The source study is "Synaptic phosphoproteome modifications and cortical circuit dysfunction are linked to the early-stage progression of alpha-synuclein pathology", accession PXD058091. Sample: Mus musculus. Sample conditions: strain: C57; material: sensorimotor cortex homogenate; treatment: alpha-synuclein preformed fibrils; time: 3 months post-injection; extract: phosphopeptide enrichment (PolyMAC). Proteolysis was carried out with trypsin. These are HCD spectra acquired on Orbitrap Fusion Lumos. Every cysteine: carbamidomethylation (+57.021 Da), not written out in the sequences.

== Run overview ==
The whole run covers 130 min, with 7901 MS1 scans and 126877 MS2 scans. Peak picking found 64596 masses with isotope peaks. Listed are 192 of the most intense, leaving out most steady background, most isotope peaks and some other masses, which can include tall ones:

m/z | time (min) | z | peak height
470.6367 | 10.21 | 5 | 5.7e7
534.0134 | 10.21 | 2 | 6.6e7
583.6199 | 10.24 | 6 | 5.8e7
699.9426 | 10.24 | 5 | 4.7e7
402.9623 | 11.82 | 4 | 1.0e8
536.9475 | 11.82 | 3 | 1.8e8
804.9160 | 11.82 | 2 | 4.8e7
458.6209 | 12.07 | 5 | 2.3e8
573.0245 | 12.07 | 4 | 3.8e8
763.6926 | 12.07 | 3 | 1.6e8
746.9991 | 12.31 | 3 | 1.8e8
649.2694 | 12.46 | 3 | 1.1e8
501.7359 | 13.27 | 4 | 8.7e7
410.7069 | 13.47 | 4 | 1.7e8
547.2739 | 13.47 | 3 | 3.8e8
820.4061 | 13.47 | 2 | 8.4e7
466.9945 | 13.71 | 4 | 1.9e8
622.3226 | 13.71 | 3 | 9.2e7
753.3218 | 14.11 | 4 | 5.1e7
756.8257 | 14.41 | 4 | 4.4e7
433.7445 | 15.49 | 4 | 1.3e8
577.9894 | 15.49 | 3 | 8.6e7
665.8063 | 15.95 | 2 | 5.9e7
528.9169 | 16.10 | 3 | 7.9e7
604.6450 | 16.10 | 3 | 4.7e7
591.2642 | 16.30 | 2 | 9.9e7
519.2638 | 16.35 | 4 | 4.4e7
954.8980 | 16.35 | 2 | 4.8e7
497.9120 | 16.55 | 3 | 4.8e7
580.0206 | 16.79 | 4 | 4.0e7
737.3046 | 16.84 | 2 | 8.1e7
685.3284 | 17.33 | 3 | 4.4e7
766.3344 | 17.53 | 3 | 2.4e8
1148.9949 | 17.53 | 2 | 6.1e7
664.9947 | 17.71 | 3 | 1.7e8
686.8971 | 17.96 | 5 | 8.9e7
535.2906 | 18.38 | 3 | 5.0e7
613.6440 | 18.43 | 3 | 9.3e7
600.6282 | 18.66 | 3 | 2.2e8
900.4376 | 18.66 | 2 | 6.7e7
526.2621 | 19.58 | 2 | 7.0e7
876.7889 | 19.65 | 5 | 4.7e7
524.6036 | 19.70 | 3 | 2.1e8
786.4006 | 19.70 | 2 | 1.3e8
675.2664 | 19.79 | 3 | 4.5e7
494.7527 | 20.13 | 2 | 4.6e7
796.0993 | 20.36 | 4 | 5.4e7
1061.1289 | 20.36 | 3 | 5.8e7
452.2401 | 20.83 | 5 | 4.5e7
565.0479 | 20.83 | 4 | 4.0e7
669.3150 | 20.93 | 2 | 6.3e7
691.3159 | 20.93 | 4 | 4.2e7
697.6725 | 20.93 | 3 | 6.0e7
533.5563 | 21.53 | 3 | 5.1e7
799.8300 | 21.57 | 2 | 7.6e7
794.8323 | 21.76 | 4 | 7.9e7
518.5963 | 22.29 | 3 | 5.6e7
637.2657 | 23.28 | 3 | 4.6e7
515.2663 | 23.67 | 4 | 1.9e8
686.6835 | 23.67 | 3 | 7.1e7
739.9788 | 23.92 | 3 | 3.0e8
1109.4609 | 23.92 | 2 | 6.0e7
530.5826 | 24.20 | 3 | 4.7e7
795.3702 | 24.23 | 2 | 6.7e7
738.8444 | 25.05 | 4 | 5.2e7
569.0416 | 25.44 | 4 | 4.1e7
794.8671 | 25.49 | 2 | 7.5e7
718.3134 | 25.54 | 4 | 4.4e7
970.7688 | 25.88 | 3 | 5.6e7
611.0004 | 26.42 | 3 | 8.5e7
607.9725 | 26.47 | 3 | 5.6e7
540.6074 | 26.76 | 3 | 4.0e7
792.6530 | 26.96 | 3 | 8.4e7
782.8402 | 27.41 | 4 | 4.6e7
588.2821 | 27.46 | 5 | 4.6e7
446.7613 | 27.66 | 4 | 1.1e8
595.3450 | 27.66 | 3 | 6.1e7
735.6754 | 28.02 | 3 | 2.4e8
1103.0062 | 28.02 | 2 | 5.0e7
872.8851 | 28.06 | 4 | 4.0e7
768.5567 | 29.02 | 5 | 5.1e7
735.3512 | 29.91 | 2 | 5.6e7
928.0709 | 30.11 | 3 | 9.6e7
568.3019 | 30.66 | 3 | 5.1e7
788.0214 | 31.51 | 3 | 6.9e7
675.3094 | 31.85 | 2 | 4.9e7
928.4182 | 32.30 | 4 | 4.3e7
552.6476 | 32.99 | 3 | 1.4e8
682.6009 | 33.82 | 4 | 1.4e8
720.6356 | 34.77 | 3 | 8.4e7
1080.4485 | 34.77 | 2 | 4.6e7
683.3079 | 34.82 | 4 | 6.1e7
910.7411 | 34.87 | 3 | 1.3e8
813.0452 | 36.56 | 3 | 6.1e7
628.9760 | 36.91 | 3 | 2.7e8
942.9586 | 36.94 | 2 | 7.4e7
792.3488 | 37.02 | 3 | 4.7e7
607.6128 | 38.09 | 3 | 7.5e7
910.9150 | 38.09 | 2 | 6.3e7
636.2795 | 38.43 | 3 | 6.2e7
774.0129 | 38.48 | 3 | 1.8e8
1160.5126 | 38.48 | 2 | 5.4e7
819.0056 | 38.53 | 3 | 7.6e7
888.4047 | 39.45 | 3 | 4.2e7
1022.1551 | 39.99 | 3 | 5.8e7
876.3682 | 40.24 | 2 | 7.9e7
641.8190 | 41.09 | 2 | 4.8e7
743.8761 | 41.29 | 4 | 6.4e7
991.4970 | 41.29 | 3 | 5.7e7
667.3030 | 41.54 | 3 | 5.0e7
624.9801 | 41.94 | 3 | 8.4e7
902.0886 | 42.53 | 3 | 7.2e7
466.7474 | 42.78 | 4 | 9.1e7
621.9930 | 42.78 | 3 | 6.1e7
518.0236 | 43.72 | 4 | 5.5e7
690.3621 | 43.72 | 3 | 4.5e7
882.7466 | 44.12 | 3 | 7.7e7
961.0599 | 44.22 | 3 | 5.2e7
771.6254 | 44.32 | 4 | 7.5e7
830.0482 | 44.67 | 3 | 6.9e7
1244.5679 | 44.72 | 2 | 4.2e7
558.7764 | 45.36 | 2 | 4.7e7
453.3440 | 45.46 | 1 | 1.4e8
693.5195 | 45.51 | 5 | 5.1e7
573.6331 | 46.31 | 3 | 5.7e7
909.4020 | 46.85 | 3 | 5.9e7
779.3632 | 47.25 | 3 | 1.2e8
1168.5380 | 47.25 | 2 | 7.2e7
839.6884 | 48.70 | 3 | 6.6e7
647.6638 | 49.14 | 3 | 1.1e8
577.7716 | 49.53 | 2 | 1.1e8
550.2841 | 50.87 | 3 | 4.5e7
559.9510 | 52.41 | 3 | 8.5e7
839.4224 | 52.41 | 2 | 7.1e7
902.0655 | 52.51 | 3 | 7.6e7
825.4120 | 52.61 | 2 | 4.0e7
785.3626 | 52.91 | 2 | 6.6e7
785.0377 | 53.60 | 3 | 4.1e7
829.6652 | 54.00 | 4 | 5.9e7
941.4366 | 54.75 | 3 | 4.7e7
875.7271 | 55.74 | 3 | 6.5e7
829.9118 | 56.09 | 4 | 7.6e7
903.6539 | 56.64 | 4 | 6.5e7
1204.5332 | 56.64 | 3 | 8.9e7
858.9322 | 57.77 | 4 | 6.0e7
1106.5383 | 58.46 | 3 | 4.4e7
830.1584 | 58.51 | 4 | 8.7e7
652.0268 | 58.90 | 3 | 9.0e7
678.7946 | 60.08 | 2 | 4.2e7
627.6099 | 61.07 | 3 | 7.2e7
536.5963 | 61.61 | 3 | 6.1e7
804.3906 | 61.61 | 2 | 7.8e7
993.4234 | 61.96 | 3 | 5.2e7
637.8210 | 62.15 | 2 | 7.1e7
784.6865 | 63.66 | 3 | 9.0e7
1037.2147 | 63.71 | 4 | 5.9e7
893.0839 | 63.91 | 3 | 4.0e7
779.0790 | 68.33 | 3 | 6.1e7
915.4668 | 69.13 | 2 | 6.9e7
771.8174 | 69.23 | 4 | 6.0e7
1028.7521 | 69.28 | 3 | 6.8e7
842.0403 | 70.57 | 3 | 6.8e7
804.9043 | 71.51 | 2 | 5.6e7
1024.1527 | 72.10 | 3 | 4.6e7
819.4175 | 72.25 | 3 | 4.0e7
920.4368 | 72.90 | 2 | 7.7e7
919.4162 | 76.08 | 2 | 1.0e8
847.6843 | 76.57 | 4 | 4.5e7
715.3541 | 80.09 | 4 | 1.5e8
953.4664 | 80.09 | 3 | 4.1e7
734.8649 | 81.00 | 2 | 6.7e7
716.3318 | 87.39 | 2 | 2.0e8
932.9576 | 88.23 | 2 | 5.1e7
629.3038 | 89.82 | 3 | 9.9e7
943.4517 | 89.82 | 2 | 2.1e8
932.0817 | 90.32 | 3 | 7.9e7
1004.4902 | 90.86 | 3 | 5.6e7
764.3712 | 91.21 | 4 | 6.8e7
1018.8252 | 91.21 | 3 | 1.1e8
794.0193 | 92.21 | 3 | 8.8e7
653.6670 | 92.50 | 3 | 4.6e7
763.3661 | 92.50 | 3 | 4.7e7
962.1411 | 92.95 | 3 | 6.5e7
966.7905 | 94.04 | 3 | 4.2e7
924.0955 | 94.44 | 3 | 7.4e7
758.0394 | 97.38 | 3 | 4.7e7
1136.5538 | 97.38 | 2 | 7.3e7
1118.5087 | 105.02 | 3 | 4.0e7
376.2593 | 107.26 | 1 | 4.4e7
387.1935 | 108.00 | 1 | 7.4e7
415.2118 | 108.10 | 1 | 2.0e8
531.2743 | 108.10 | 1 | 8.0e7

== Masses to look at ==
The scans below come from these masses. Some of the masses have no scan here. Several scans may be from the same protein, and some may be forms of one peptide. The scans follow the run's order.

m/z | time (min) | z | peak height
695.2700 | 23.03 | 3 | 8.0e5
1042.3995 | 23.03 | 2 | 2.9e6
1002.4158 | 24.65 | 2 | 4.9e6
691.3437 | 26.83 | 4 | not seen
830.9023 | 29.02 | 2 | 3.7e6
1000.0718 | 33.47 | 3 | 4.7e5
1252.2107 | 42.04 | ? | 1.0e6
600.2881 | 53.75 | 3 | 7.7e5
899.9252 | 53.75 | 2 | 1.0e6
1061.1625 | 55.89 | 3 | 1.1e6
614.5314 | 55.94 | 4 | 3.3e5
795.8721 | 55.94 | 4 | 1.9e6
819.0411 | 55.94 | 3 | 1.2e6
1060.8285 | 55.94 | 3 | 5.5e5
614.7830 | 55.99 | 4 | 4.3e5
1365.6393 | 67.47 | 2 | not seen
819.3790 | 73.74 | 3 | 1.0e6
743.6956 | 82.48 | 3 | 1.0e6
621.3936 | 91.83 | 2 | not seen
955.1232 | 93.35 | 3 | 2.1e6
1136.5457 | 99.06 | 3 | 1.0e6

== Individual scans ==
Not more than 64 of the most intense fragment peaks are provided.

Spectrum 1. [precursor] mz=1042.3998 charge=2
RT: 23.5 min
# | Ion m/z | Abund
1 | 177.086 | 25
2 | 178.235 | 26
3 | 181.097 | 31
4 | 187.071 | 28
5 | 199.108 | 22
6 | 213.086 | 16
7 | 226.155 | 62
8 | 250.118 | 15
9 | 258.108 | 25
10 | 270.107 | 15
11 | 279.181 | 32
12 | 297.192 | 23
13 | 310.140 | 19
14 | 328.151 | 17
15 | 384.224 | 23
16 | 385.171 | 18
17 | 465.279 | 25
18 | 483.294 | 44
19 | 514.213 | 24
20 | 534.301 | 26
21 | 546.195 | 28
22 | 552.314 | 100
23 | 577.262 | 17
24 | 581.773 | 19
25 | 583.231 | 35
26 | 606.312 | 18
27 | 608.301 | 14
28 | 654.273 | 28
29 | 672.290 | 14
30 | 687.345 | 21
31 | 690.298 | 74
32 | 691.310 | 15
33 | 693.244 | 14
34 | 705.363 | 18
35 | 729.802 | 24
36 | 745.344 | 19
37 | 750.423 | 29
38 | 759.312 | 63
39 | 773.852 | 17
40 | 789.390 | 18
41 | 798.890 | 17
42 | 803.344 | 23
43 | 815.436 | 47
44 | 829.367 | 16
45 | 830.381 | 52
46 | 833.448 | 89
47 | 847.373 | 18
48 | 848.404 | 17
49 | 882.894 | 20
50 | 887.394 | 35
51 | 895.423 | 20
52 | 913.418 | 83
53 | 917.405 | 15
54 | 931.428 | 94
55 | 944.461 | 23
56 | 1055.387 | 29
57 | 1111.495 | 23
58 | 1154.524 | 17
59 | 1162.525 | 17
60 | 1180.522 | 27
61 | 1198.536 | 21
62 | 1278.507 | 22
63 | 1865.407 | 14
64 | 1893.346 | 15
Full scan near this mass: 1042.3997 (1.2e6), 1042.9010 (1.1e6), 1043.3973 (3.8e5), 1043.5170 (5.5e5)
Best candidate: KPASVS[Phospho]PTT[Phospho]PTS[Phospho]PTEGEAS
Match confidence: fairly high
Lower-ranked matches: KPASVS[Phospho]PT[Phospho]TPTS[Phospho]PTEGEAS (very low)
The peaks do not settle the modification site.
From: Cytoplasmic dynein 1 light intermediate chain 1 (Dync1li1, Q8R1Q8)
Annotated peaks (top candidate): 177.09 [y(2)]; 226.16 [b(2)]; 258.11 [internal GEA]; 279.18 [b(3)-H2O]; 297.19 [b(3)]; 310.14 [internal PTE-H2O]; 328.15 [internal PTE]; 384.22 [b(4)]; 385.17 [internal PTEG]; 465.28 [b(5)-H2O]; 483.29 [b(5)]; 514.21 [internal PTEGE]; 552.31 [b(6)-H3PO4]; 672.29 [y(7)-H2O]; 690.30 [y(7)]; 693.24 [internal PTS[Phospho]PTE]; 750.42 [b(8)-H3PO4]; 759.31 [y(8)-H3PO4]; 830.38 [b(8)-H2O]; 848.40 [b(8)]; 931.43 [b(9)-H3PO4]; 1055.39 [y(10)]

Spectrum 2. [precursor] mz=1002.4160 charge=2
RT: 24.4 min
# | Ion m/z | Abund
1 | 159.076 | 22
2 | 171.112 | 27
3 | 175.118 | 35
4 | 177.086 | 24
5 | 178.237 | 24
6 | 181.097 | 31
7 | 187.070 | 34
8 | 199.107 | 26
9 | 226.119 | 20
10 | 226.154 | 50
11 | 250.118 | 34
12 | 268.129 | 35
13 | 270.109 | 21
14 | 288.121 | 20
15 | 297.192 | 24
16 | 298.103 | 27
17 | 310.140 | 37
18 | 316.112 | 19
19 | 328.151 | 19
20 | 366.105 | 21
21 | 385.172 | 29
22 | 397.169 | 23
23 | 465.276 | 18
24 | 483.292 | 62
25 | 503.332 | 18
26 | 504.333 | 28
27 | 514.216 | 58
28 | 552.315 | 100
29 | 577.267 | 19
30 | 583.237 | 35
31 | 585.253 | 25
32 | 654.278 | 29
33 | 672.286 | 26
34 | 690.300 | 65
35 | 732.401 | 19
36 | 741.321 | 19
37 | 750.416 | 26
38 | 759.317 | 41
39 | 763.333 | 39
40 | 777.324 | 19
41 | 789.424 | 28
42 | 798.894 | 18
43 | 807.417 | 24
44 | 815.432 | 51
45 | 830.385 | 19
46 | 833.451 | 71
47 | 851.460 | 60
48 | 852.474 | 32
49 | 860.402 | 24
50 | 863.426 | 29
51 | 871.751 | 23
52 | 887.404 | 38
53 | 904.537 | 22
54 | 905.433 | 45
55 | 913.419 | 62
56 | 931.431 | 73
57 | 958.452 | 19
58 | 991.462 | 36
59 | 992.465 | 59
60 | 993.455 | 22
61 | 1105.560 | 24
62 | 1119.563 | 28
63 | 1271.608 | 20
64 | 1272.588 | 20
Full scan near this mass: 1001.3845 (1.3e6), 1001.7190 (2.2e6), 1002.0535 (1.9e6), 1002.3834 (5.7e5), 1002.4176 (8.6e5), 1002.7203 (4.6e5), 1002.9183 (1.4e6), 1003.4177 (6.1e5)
Against scan 1, this peptide measures about 79.97 Da lighter. Recurring here: that scan's b(2), b(3), b(5), y(2) and y(7).
Best candidate: KPASVS[Phospho]PTTPTS[Phospho]PTEGEAS
Match confidence: low
Lower-ranked matches: KPASVS[Phospho]PTT[Phospho]PTSPTEGEAS (very low); KPASVS[Phospho]PTTPT[Phospho]SPTEGEAS (very low)
The peaks do not settle the modification site.
From: Cytoplasmic dynein 1 light intermediate chain 1 (Dync1li1, Q8R1Q8)
Annotated peaks (top candidate): 159.08 [y(2)-H2O]; 177.09 [y(2)]; 226.15 [b(2)]; 288.12 [y(3)-H2O]; 297.19 [b(3)]; 298.10 [internal EGE-H2O]; 310.14 [internal PTE-H2O]; 316.11 [internal EGE]; 328.15 [internal PTE]; 366.11 [internal S[Phospho]PT]; 385.17 [internal PTEG]; 465.28 [b(5)-H2O]; 483.29 [b(5)]; 514.22 [internal PTEGE]; 552.32 [b(6)-H3PO4]; 585.25 [internal PTEGEA]; 672.29 [y(7)-H2O]; 690.30 [y(7)]; 750.42 [b(8)-H3PO4]; 759.32 [y(8)-H3PO4]; 830.39 [b(8)-H2O]; 851.46 [b(9)-H3PO4]; 931.43 [b(9)-H2O]

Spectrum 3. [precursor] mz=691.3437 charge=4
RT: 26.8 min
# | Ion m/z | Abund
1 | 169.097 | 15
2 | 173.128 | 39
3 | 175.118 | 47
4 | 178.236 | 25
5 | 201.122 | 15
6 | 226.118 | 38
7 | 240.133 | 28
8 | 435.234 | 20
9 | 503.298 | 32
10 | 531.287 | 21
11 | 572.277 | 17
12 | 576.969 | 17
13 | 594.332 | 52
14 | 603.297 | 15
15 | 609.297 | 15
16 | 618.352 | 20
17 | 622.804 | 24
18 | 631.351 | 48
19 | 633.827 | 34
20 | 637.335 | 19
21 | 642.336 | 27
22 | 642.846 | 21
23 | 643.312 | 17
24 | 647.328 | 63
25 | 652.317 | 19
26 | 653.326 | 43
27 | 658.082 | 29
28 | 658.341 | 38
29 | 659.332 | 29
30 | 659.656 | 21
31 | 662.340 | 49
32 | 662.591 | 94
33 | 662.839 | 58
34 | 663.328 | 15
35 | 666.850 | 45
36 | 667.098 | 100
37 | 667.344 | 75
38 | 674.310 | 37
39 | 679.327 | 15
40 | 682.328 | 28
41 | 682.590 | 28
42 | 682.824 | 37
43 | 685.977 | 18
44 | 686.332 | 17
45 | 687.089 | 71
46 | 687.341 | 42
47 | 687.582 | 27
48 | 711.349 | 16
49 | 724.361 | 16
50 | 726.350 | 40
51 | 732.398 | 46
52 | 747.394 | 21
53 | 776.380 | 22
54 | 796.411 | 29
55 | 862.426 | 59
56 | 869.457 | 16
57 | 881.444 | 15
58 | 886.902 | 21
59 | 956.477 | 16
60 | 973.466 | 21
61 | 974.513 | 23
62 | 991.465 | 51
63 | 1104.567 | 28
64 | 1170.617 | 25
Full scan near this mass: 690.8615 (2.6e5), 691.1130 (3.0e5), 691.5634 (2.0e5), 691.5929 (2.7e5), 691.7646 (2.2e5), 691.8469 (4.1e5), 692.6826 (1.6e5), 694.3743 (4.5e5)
Best candidate: EKDRQS[Phospho]PLHGNHITISHTQAIGSR
Match confidence: fairly high
Lower-ranked matches: none found
From: Glucocorticoid-induced transcript 1 protein (Glcci1, Q8K3I9)
Annotated peaks: 175.12 [y(1)]; 240.13 [b(2)-H2O]; 435.23 [y(8)++]; 503.30 [y(5)]; 531.29 [y(15)+++]; 576.97 [y(16)+++]; 622.80 [b(11)-H3PO4++]; 631.35 [y(6)]; 666.85 [precursor-H3PO4++++]; 667.10 [precursor-H3PO4++++ isotope]; 667.34 [precursor-H3PO4++++ 2nd isotope]; 687.09 [precursor-NH3++++]; 687.34 [precursor-NH3++++ isotope]; 711.35 [b(18)+++]; 726.35 [b(6)-H3PO4]; 732.40 [y(7)]; 796.41 [y(15)++]; 869.46 [y(8)]; 956.48 [y(9)]; 1170.62 [y(11)]

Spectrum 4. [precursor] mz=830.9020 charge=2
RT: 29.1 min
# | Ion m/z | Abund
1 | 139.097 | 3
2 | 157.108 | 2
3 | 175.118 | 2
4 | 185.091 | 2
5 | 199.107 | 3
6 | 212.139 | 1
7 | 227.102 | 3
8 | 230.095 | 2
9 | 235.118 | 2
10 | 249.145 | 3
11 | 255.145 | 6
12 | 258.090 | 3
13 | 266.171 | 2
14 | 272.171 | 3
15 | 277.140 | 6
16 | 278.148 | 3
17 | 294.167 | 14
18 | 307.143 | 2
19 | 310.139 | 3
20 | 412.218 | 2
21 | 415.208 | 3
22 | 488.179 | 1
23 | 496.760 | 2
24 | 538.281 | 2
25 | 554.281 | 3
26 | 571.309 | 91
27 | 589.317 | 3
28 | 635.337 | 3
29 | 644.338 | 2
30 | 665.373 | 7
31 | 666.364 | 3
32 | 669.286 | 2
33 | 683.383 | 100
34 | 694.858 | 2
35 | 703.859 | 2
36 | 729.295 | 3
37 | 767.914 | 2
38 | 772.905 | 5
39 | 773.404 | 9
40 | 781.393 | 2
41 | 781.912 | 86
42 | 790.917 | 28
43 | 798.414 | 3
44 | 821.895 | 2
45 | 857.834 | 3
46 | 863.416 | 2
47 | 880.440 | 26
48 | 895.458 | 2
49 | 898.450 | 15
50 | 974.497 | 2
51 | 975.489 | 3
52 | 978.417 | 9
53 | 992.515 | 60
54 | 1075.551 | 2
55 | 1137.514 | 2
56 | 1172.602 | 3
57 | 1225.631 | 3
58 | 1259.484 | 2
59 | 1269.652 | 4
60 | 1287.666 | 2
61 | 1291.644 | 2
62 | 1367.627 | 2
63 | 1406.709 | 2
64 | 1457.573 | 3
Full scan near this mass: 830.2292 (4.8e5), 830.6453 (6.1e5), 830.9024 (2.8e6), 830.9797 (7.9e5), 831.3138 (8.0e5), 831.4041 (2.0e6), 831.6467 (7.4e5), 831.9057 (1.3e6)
Best candidate: RHPPT[Phospho]PPDPSGGLPR
Match confidence: high
Lower-ranked matches: none found
From: Gamma-aminobutyric acid type B receptor subunit 1 (Gabbr1, Q9WV18)
Annotated peaks: 157.11 [y(1)-H2O]; 175.12 [y(1)]; 185.09 [internal PS]; 235.12 [internal HP]; 255.15 [y(2)-NH3]; 266.17 [a(2)]; 272.17 [y(2)]; 277.14 [b(2)-NH3]; 294.17 [b(2)]; 310.14 [internal PPD]; 412.22 [internal PSGGL]; 496.76 [y(10)++]; 538.28 [y(11)-H3PO4++]; 571.31 [b(5)-H3PO4]; 635.34 [y(13)-H3PO4++]; 665.37 [y(7)-H2O]; 669.29 [b(5)]; 683.38 [y(7)]; 694.86 [b(14)-H3PO4++]; 703.86 [y(14)-H3PO4++]; 781.91 [precursor-H3PO4++]; 798.41 [y(8)]; 821.90 [precursor-H2O++]; 880.44 [b(8)-H3PO4]; 895.46 [y(9)]; 974.50 [y(10)-H2O]; 975.49 [y(10)-NH3]; 978.42 [b(8)]; 992.52 [y(10)]; 1075.55 [y(11)-H3PO4]; 1172.60 [y(12)-H3PO4]; 1269.65 [y(13)-H3PO4]; 1291.64 [b(13)-H3PO4]; 1367.63 [y(13)]; 1406.71 [y(14)-H3PO4]

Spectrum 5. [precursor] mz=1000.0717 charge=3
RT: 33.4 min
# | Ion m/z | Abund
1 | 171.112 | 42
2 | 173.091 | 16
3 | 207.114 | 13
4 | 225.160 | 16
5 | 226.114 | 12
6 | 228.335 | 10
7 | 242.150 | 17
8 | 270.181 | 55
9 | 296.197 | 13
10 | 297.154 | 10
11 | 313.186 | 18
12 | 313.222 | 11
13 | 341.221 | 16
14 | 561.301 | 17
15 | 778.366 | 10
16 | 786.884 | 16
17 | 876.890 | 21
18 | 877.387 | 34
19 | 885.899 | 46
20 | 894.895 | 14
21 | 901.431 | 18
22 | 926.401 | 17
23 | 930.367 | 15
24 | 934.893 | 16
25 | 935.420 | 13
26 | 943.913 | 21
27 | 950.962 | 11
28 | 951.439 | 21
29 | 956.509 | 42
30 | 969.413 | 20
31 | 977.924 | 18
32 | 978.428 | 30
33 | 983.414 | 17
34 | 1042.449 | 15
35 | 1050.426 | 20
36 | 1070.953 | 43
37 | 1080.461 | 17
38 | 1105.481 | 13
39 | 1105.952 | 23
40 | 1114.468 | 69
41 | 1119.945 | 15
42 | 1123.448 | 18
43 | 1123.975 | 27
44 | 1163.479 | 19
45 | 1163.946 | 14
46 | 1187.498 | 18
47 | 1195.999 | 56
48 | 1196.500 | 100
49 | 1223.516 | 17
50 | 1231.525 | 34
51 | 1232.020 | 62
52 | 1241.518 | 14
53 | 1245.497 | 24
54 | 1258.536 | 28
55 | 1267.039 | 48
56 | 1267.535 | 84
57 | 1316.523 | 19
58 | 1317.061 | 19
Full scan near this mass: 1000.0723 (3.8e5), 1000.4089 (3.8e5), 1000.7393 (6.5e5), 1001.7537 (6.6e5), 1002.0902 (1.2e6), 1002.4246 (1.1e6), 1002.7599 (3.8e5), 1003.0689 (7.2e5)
Best candidate: GLVAAYSGES[Phospho]DS[Phospho]EEEQERGGPEREEK
Match confidence: medium
Lower-ranked matches: GLVAAYS[Phospho]GESDS[Phospho]EEEQERGGPEREEK (very low)
The peaks do not settle the modification site.
From: RNA-binding protein 10 (Rbm10, Q99KG3)
Annotated peaks (top candidate): 171.11 [b(2)]; 270.18 [b(3)]; 313.22 [a(4)]; 341.22 [b(4)]; 561.30 [y(4)]; 778.37 [y(13)-NH3++]; 885.90 [y(15)-H3PO4++]; 901.43 [y(8)]; 934.89 [y(15)++]; 983.41 [y(16)-H2O++]; 1105.95 [b(21)-H3PO4++]; 1119.95 [y(19)-H3PO4++]; 1163.48 [y(20)-H3PO4++]

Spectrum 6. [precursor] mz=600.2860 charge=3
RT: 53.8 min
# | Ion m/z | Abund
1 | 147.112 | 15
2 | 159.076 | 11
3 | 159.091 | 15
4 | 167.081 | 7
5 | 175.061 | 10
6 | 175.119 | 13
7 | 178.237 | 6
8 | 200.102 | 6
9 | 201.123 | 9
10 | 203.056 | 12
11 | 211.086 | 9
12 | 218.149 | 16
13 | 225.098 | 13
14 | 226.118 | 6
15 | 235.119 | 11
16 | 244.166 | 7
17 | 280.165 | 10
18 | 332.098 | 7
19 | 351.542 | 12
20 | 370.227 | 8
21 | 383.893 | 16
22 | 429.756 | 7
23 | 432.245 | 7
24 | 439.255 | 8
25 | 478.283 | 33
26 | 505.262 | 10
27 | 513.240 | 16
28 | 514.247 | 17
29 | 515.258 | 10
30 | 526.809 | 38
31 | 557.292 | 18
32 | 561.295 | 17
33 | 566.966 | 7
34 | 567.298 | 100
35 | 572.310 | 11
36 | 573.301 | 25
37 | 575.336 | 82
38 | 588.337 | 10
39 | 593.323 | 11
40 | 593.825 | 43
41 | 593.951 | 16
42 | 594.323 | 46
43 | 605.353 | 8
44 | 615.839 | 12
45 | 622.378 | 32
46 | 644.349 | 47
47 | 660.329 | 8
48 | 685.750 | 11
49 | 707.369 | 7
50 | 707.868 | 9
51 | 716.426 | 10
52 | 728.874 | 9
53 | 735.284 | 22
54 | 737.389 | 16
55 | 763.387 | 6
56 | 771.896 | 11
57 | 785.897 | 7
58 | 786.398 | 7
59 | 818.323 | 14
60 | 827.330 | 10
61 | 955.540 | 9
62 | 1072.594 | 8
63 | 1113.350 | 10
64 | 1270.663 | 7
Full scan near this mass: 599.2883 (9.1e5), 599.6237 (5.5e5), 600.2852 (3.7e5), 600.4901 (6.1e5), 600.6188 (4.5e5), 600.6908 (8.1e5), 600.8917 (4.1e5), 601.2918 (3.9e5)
Best candidate: SAS[Phospho]WGSADQLKEQIAK
Match confidence: fairly high
Lower-ranked matches: none found
From: a variant or close relative of Glucocorticoid-induced transcript 1 protein (Glcci1, Q8K3I9)
Annotated peaks: 147.11 [y(1)]; 159.08 [b(2)]; 159.09 [W immonium]; 201.12 [y(2)-NH3]; 218.15 [y(2)]; 588.34 [y(5)]; 615.84 [y(11)++]; 644.35 [y(12)++]; 716.43 [y(6)]; 728.87 [y(13)-NH3++]; 737.39 [y(13)++]; 771.90 [y(14)-H3PO4++]; 1072.59 [y(9)]; 1270.66 [y(12)-NH3]

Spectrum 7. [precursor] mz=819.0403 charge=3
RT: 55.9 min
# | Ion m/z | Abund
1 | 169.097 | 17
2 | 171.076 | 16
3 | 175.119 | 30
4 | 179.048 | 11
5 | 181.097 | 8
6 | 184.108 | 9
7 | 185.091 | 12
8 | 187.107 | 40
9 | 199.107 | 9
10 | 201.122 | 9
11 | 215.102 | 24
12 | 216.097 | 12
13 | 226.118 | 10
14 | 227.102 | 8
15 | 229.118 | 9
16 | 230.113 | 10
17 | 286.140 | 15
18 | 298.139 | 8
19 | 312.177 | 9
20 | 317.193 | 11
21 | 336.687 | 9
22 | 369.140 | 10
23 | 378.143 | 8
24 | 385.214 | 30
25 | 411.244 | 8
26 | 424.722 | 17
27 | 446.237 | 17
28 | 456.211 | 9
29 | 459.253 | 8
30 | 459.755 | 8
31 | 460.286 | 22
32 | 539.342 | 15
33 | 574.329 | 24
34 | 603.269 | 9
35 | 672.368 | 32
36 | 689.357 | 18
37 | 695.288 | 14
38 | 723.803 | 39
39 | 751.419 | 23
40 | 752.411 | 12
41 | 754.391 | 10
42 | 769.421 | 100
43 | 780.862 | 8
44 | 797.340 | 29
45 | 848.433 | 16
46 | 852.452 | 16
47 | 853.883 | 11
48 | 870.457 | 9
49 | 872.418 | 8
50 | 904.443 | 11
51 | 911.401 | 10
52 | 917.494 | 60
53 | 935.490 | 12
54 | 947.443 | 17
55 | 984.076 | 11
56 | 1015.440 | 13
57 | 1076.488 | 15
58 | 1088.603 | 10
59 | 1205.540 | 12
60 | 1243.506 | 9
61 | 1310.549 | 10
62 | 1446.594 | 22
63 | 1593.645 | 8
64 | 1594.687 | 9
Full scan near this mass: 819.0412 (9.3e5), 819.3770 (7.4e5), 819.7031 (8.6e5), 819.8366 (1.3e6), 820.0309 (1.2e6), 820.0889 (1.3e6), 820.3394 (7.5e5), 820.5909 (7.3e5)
Best candidate: QSSTFGGADGGFSAGIPS[Phospho]PDKVHR
Match confidence: fairly high
Lower-ranked matches: none found
From: UV radiation resistance-associated protein (Uvrag, Q8K245)
Annotated peaks: 175.12 [y(1)]; 216.10 [b(2)]; 312.18 [y(2)]; 411.24 [y(3)]; 459.25 [y(8)-H3PO4++]; 459.76 [y(8)-H3PO4++ isotope]; 539.34 [y(4)]; 751.42 [y(6)]; 917.49 [y(8)-H3PO4]

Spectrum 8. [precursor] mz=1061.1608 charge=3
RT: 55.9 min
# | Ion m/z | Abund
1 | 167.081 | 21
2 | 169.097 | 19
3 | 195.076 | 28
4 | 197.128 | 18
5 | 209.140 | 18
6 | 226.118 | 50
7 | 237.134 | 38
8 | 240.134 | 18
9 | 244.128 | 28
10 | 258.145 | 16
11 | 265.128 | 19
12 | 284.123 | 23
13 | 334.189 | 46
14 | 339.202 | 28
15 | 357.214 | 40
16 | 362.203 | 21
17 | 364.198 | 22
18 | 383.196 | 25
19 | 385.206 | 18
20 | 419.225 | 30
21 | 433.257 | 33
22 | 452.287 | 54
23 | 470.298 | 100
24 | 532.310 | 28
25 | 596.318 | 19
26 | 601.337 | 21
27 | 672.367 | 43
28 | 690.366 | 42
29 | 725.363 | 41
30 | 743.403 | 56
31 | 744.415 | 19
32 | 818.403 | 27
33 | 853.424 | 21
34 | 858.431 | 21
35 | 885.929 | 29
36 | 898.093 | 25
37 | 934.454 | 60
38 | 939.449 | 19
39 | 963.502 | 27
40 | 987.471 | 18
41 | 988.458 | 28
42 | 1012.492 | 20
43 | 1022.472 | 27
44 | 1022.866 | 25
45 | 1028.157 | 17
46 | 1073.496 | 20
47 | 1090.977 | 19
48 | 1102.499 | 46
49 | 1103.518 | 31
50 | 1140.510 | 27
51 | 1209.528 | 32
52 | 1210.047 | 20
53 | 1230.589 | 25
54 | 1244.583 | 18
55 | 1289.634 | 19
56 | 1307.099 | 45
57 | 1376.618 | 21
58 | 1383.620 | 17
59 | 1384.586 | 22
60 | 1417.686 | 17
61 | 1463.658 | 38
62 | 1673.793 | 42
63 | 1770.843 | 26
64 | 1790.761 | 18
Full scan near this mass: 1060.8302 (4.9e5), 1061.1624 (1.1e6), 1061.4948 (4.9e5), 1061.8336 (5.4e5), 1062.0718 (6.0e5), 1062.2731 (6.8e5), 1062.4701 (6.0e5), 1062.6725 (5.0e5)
Best candidate: LDKLPVHVYEVDEEADKDEDAAS[Phospho]LGSQK via the M+1 peak
Match confidence: high
Lower-ranked matches: none found
From: Dedicator of cytokinesis protein 9 (Dock9, Q8BIK4)
Annotated peaks: 258.15 [y(2)-NH3]; 334.19 [internal PVH]; 339.20 [b(3)-H2O]; 357.21 [b(3)]; 362.20 [y(3)]; 419.23 [y(4)]; 433.26 [internal PVHV]; 452.29 [b(4)-H2O]; 470.30 [b(4)]; 532.31 [y(5)]; 596.32 [internal PVHVY]; 672.37 [y(7)-H3PO4]; 725.36 [internal PVHVYE]; 743.40 [y(8)-H3PO4]; 858.43 [y(9)-H3PO4]; 987.47 [y(10)-H3PO4]; 1090.98 [y(20)-H3PO4++]; 1102.50 [y(11)-H3PO4]; 1140.51 [y(21)-H3PO4++]; 1230.59 [y(12)-H3PO4]; 1307.10 [y(24)-H3PO4++]

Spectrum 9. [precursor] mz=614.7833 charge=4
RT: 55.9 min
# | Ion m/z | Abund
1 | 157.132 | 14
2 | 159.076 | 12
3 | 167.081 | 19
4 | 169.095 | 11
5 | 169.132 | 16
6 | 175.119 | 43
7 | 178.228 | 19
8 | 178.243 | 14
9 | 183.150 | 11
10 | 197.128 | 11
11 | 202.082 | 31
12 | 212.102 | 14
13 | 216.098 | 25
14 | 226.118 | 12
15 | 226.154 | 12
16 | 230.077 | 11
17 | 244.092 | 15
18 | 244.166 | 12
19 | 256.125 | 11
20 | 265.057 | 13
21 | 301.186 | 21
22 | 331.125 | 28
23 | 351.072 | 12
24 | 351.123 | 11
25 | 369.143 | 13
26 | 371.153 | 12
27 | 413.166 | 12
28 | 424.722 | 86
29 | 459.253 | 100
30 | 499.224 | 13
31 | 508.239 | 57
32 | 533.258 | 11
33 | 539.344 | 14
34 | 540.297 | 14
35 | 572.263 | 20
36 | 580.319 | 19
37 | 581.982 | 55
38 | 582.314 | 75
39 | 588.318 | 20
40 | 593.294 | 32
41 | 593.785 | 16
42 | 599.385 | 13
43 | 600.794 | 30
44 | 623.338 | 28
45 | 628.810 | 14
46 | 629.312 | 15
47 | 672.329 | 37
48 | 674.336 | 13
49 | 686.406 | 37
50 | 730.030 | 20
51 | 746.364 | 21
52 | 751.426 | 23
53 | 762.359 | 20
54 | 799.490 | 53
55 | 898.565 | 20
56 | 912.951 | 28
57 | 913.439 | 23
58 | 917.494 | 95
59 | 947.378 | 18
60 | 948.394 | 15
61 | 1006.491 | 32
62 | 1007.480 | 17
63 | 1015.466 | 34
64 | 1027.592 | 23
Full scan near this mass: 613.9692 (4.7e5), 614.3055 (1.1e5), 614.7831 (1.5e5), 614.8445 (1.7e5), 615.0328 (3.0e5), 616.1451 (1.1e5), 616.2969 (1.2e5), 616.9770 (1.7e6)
Best candidate: QSSTFGGADGGFSAGIPS[Phospho]PDKVHR via the M+1 peak
Match confidence: fairly high
Lower-ranked matches: none found
From: UV radiation resistance-associated protein (Uvrag, Q8K245)
Annotated peaks: 175.12 [y(1)]; 216.10 [b(2)]; 230.08 [internal DGG]; 244.09 [internal GAD]; 459.25 [y(8)-H3PO4++]; 508.24 [y(8)++]; 539.34 [y(4)]; 593.29 [y(10)++]; 623.34 [y(12)-H3PO4++]; 628.81 [y(11)++]; 629.31 [y(11)++ isotope]; 672.33 [y(12)++]; 751.43 [y(6)]; 917.49 [y(8)-H3PO4]; 947.38 [b(11)-H2O]; 1015.47 [y(8)]

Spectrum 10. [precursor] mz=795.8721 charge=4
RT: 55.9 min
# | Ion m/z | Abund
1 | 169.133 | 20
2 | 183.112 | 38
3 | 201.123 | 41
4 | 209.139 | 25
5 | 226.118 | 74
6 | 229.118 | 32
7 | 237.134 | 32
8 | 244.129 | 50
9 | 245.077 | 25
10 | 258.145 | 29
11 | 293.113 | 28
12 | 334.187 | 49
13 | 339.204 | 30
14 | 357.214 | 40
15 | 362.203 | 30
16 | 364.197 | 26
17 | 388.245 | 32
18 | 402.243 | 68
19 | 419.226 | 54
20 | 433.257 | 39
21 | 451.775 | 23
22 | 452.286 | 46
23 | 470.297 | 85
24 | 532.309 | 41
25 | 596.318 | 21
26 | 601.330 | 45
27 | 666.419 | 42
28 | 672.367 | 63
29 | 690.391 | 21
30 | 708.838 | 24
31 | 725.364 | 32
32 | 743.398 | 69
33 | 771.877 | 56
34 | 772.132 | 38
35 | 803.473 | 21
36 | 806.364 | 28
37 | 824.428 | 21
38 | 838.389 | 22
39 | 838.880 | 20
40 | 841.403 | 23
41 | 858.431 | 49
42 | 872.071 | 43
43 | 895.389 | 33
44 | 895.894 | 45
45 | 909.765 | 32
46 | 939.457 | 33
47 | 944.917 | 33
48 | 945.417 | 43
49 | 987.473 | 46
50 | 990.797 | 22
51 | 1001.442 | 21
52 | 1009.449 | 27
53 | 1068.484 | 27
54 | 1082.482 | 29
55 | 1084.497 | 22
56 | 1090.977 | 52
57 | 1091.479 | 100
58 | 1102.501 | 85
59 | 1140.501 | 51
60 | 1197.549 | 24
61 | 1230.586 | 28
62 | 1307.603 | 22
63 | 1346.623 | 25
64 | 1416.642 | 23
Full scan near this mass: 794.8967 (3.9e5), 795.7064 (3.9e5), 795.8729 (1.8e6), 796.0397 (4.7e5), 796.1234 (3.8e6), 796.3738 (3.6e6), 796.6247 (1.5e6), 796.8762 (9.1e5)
Best candidate: LDKLPVHVYEVDEEADKDEDAAS[Phospho]LGSQK
Match confidence: high
Lower-ranked matches: none found
From: Dedicator of cytokinesis protein 9 (Dock9, Q8BIK4)
Annotated peaks: 201.12 [a(2)]; 209.14 [internal VH-CO]; 229.12 [b(2)]; 237.13 [internal VH]; 244.13 [internal DK]; 245.08 [internal DE]; 258.15 [y(2)-NH3]; 293.11 [internal YE]; 334.19 [internal PVH]; 339.20 [b(3)-H2O]; 357.21 [b(3)]; 362.20 [y(3)]; 402.24 [b(7)++]; 419.23 [y(4)]; 433.26 [internal PVHV]; 451.78 [b(8)++]; 452.29 [b(4)-H2O]; 470.30 [b(4)]; 532.31 [y(5)]; 596.32 [internal PVHVY]; 601.33 [y(6)-H3PO4]; 666.42 [b(6)]; 672.37 [y(7)-H3PO4]; 708.84 [y(14)-H3PO4++]; 725.36 [internal PVHVYE]; 743.40 [y(8)-H3PO4]; 803.47 [b(7)]; 858.43 [y(9)-H3PO4]; 895.39 [y(17)-H3PO4++]; 895.89 [y(17)-H3PO4++ isotope]; 944.92 [y(18)-H3PO4++]; 945.42 [y(18)-H3PO4++ isotope]; 987.47 [y(10)-H3PO4]; 1009.45 [y(19)-H3PO4++]; 1090.98 [y(20)-H3PO4++]; 1091.48 [y(20)-H3PO4++ isotope]; 1102.50 [y(11)-H3PO4]; 1140.50 [y(21)-H3PO4++]; 1197.55 [b(21)-NH3++]; 1230.59 [y(12)-H3PO4]

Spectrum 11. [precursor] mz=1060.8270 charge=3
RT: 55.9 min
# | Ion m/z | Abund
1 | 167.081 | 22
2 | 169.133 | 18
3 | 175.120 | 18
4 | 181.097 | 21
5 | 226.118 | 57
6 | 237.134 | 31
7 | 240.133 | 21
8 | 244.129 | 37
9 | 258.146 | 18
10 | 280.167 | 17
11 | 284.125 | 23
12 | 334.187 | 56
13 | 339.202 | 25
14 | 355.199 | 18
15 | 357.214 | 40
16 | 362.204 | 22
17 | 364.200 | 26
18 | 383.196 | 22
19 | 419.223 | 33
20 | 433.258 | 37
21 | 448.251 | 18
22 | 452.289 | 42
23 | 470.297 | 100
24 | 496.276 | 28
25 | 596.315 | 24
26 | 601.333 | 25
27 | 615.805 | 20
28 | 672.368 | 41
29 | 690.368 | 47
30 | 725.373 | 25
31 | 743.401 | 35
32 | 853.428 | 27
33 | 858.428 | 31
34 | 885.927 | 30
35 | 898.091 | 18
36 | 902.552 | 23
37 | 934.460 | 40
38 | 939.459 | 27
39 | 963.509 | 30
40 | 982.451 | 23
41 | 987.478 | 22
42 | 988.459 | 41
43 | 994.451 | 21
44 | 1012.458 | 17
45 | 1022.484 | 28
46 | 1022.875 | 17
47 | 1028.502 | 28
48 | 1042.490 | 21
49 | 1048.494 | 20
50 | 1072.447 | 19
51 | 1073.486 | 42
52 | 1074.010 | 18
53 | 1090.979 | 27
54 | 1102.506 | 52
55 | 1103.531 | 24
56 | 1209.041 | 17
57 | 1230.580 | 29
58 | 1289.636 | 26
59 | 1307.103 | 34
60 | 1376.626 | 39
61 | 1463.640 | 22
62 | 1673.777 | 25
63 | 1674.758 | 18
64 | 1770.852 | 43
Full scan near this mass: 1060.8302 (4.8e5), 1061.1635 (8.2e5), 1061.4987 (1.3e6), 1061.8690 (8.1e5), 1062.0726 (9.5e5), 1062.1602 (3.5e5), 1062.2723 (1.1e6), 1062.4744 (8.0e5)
The same neutral mass as scan 10, in a different charge state and at about the same time. The peaks in common include scan 10's b(3), b(4), y(3) and y(4).
Best candidate: LDKLPVHVYEVDEEADKDEDAAS[Phospho]LGSQK
Match confidence: high
Lower-ranked matches: none found
From: Dedicator of cytokinesis protein 9 (Dock9, Q8BIK4)
Annotated peaks: 258.15 [y(2)-NH3]; 334.19 [internal PVH]; 339.20 [b(3)-H2O]; 357.21 [b(3)]; 362.20 [y(3)]; 419.22 [y(4)]; 433.26 [internal PVHV]; 452.29 [b(4)-H2O]; 470.30 [b(4)]; 596.32 [internal PVHVY]; 601.33 [y(6)-H3PO4]; 615.81 [y(12)-H3PO4++]; 672.37 [y(7)-H3PO4]; 743.40 [y(8)-H3PO4]; 858.43 [y(9)-H3PO4]; 902.55 [b(8)]; 987.48 [y(10)-H3PO4]; 1048.49 [b(18)++]; 1090.98 [y(20)-H3PO4++]; 1102.51 [y(11)-H3PO4]; 1209.04 [y(22)-H3PO4++]; 1230.58 [y(12)-H3PO4]; 1307.10 [y(24)-H3PO4++]; 1674.76 [y(16)-H3PO4]

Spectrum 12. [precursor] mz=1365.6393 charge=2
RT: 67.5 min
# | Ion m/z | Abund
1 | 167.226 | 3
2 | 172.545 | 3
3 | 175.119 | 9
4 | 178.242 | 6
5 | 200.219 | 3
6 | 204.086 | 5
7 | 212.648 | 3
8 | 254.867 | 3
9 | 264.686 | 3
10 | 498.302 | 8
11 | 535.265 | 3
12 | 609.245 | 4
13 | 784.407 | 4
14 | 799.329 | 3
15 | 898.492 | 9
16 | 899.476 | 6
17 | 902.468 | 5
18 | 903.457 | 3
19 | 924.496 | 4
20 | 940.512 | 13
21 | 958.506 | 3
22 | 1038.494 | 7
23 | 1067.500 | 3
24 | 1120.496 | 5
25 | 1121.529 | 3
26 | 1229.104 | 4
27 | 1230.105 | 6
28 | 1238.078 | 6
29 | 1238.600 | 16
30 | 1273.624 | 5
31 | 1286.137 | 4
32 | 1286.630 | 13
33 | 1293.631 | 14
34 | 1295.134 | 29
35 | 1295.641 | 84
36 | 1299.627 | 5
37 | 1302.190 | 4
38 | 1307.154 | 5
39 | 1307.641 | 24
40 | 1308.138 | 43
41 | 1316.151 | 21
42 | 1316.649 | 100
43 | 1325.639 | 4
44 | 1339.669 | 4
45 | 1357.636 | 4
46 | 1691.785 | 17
Best candidate: LIRDFQEYVEPGEDFPAS[Phospho]PQRR via the M+1 peak
Match confidence: low
Lower-ranked matches: none found
From: Cytoplasmic dynein 1 light intermediate chain 1 (Dync1li1, Q8R1Q8), if the peptide is right
Annotated peaks: 175.12 [y(1)]; 498.30 [b(4)]; 902.47 [b(7)]; 940.51 [y(8)-H3PO4]; 1038.49 [y(8)]; 1067.50 [y(18)-H3PO4++]; 1229.10 [b(21)-H3PO4++]; 1293.63 [b(10)]; 1316.15 [precursor-H3PO4++]; 1316.65 [precursor-H3PO4++ isotope]; 1691.79 [b(14)]

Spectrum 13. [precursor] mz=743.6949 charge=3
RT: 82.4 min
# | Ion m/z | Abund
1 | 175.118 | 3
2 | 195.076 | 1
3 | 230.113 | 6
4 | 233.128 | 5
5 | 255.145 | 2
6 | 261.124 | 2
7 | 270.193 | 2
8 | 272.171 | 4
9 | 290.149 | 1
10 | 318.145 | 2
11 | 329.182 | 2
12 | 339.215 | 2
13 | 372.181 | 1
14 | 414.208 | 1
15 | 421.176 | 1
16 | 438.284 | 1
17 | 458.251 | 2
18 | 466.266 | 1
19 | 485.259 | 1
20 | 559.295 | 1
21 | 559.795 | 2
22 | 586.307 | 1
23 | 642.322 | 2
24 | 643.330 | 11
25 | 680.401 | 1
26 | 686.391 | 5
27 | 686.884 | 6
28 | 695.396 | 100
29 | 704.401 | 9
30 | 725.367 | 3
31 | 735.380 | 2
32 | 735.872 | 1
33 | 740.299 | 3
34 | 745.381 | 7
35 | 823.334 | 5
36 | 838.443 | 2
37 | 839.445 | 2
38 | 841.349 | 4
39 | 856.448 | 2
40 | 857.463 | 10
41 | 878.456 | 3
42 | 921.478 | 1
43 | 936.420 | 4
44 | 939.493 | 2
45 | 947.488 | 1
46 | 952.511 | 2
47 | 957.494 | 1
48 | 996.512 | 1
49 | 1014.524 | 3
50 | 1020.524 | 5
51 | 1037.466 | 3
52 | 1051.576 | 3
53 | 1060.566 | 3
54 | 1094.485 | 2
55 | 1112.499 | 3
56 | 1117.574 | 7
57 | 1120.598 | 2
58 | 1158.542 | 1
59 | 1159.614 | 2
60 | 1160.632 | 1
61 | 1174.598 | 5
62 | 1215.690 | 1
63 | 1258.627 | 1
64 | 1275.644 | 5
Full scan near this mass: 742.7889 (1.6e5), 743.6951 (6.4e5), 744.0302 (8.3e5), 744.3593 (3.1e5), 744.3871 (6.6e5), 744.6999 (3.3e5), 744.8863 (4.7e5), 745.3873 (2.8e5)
Best candidate: RTSS[Phospho]LDTITGPYLTGQWPR
Match confidence: low
Lower-ranked matches: RTS[Phospho]SLDTITGPYLTGQWPR (very low); RT[Phospho]SSLDTITGPYLTGQWPR (very low)
The peaks do not settle the modification site.
From: Glucocorticoid-induced transcript 1 protein (Glcci1, Q8K3I9)
Annotated peaks (top candidate): 175.12 [y(1)]; 255.15 [y(2)-NH3]; 272.17 [y(2)]; 318.15 [internal GPY]; 414.21 [b(4)-H3PO4]; 421.18 [b(7)++]; 458.25 [y(3)]; 559.30 [y(9)++]; 559.80 [y(9)++ isotope]; 586.31 [y(4)]; 642.32 [b(6)-H3PO4]; 643.33 [y(5)]; 740.30 [b(6)]; 823.33 [b(7)-H2O]; 839.45 [y(7)-H2O]; 841.35 [b(7)]; 856.45 [b(8)-H3PO4]; 857.46 [y(7)]; 936.42 [b(8)-H2O]; 957.49 [b(9)-H3PO4]; 1014.52 [b(10)-H3PO4]; 1020.52 [y(8)]; 1037.47 [b(9)-H2O]; 1094.49 [b(10)-H2O]; 1112.50 [b(10)]; 1117.57 [y(9)]; 1174.60 [y(10)]; 1258.63 [y(11)-NH3]; 1275.64 [y(11)]

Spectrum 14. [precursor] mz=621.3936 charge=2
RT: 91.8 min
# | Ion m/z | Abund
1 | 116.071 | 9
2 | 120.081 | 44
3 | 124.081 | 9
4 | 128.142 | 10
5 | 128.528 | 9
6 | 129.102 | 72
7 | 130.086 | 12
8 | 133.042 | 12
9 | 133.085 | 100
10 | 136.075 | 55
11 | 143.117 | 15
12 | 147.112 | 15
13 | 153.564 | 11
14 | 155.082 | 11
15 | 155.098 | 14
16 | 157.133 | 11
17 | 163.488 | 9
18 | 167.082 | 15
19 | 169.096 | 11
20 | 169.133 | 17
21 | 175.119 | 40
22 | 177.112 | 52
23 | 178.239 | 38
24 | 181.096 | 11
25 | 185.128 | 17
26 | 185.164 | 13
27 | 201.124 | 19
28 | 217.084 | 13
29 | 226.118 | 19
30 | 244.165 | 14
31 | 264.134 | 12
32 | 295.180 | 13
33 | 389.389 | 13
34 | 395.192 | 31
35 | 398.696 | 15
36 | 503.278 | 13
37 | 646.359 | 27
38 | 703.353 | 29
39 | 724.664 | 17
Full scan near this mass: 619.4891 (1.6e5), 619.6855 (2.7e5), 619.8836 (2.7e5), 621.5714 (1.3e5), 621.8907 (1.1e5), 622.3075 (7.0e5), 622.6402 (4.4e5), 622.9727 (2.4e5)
Best candidate: no peptide assigned

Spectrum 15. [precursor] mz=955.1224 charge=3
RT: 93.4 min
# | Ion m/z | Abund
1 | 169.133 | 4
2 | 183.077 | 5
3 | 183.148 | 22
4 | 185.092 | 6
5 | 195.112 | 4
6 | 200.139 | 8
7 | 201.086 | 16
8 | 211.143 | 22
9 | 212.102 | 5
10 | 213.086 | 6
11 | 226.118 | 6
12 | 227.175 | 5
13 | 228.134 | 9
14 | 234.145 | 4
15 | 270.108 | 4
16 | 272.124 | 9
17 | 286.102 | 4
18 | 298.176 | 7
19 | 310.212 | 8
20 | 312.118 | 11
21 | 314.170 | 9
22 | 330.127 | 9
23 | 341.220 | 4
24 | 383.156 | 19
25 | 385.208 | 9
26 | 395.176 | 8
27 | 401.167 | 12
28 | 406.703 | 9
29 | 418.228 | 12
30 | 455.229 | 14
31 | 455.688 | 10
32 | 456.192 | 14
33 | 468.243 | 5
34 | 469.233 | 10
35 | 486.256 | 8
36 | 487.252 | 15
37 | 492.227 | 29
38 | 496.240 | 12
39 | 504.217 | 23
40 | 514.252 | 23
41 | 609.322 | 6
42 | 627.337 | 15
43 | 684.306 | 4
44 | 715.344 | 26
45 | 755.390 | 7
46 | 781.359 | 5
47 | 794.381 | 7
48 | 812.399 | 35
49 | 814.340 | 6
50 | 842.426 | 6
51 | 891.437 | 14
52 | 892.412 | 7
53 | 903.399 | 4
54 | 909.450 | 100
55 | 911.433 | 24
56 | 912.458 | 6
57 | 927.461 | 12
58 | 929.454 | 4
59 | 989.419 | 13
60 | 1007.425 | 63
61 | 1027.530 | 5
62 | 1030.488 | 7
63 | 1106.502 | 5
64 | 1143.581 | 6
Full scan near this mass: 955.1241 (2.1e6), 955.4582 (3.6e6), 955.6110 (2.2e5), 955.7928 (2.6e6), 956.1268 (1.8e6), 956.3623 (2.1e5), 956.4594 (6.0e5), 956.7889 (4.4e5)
Best candidate: EAEALLQSMGLTTDSPIVPPPMS[Phospho]PSSK
Match confidence: high
Lower-ranked matches: none found
From: Cytoplasmic dynein 1 intermediate chain 2 (Dync1i2, O88487)
Annotated peaks: 183.08 [b(2)-H2O]; 183.15 [internal PI-CO]; 185.09 [internal SP]; 195.11 [internal PP]; 201.09 [b(2)]; 211.14 [internal PI]; 227.18 [internal LL]; 234.15 [y(2)]; 272.12 [internal AEA]; 298.18 [internal SPI]; 310.21 [internal PIV]; 312.12 [b(3)-H2O]; 314.17 [internal EAL]; 330.13 [b(3)]; 383.16 [b(4)-H2O]; 385.21 [internal AEAL]; 401.17 [b(4)]; 406.70 [y(8)-H3PO4++]; 418.23 [y(4)]; 455.23 [y(9)-H3PO4++]; 455.69 [y(8)++]; 486.26 [a(5)]; 487.25 [y(5)-H3PO4]; 496.24 [b(5)-H2O]; 504.22 [y(9)++]; 514.25 [b(5)]; 609.32 [b(6)-H2O]; 627.34 [b(6)]; 715.34 [y(7)-H3PO4]; 755.39 [b(7)]; 812.40 [y(8)-H3PO4]; 842.43 [b(8)]; 909.45 [y(9)-H3PO4]; 989.42 [y(9)-H2O]; 1007.43 [y(9)]; 1030.49 [b(10)]; 1106.50 [y(10)]; 1143.58 [b(11)]

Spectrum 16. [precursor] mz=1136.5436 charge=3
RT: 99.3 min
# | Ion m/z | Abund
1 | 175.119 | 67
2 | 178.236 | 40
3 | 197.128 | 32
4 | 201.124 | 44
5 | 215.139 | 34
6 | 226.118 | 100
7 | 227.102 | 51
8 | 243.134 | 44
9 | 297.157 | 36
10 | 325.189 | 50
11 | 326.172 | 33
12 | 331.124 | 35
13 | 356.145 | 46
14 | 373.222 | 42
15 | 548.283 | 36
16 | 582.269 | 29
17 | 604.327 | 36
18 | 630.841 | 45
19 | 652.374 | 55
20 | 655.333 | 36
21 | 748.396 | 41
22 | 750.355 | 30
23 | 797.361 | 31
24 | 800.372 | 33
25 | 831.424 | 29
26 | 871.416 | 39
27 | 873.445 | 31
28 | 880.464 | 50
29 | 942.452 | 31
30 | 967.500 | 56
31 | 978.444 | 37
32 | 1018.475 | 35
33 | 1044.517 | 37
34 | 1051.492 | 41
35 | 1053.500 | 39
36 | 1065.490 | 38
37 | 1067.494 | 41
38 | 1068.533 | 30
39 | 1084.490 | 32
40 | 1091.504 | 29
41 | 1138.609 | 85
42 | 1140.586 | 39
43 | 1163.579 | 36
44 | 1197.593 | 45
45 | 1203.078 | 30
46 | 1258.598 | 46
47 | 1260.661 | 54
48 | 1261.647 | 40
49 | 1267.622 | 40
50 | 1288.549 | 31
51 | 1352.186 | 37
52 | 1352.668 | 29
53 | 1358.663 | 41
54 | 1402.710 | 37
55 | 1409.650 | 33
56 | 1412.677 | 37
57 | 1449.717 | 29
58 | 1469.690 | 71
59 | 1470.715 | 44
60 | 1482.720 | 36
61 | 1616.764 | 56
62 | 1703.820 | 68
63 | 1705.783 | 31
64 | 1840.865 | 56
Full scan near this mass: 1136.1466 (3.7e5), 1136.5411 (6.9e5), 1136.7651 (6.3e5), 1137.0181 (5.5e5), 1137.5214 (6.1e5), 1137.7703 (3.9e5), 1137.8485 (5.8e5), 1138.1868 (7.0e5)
Best candidate: LSDQCTGLQGFLVFHSFGGGTGSGFTSLLMER via the M+1 peak
Match confidence: very low
Lower-ranked matches: LSDQCTGLQ[Deamidated]GFLVFHSFGGGTGSGFTSLLMER (very low)
The 1 Da shift has two readings: isotope or deamidation.
From: Tubulin alpha-4A chain (Tuba4a, P68368), if the peptide is right
Annotated peaks (top candidate): 175.12 [y(1)]; 201.12 [b(2)]; 331.12 [internal SDQ]; 548.28 [y(4)]; 748.40 [y(6)]; 800.37 [y(16)-NH3++]; 831.42 [y(7)-H2O]; 1140.59 [y(10)]; 1197.59 [y(11)]; 1412.68 [y(14)]; 1469.69 [y(15)]; 1616.76 [y(16)]; 1703.82 [b(15)]; 1840.87 [y(18)]

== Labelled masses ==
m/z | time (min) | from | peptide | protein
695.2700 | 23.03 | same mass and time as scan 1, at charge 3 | KPASVS[Phospho]PTT[Phospho]PTS[Phospho]PTEGEAS (site uncertain) | Dync1li1
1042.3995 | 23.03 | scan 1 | KPASVS[Phospho]PTT[Phospho]PTS[Phospho]PTEGEAS (site uncertain) | Dync1li1
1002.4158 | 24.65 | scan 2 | KPASVS[Phospho]PTTPTS[Phospho]PTEGEAS (site uncertain) | Dync1li1
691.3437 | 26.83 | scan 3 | EKDRQS[Phospho]PLHGNHITISHTQAIGSR | Glcci1
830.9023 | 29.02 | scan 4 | RHPPT[Phospho]PPDPSGGLPR | Gabbr1
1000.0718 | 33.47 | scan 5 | GLVAAYSGES[Phospho]DS[Phospho]EEEQERGGPEREEK (site uncertain) | Rbm10
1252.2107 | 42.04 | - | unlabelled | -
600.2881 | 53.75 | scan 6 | SAS[Phospho]WGSADQLKEQIAK | a variant or close relative of Glcci1
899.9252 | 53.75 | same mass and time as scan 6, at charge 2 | SAS[Phospho]WGSADQLKEQIAK | a variant or close relative of Glcci1
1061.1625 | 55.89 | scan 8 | LDKLPVHVYEVDEEADKDEDAAS[Phospho]LGSQK via the M+1 peak | Dock9
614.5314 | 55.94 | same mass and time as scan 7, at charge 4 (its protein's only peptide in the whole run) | QSSTFGGADGGFSAGIPS[Phospho]PDKVHR | Uvrag (rests on one peptide)
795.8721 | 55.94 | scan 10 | LDKLPVHVYEVDEEADKDEDAAS[Phospho]LGSQK | Dock9
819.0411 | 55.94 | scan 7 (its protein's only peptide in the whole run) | QSSTFGGADGGFSAGIPS[Phospho]PDKVHR | Uvrag (rests on one peptide)
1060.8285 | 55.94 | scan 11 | LDKLPVHVYEVDEEADKDEDAAS[Phospho]LGSQK | Dock9
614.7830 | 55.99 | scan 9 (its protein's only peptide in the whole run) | QSSTFGGADGGFSAGIPS[Phospho]PDKVHR via the M+1 peak | Uvrag (rests on one peptide)
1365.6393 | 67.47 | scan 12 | LIRDFQEYVEPGEDFPAS[Phospho]PQRR via the M+1 peak (uncertain) | Dync1li1, if the peptide is right
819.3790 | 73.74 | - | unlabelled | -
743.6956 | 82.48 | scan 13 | RTSS[Phospho]LDTITGPYLTGQWPR (site uncertain) | Glcci1
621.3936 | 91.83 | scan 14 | unlabelled | -
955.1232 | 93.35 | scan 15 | EAEALLQSMGLTTDSPIVPPPMS[Phospho]PSSK | Dync1i2
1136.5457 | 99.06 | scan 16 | LSDQCTGLQGFLVFHSFGGGTGSGFTSLLMER via the M+1 peak (only a guess) | Tuba4a, if the peptide is right

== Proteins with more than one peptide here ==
- Scans 3, 6 and 13: 3 peptides of Glucocorticoid-induced transcript 1 protein (Glcci1, Q8K3I9) or of its close relatives.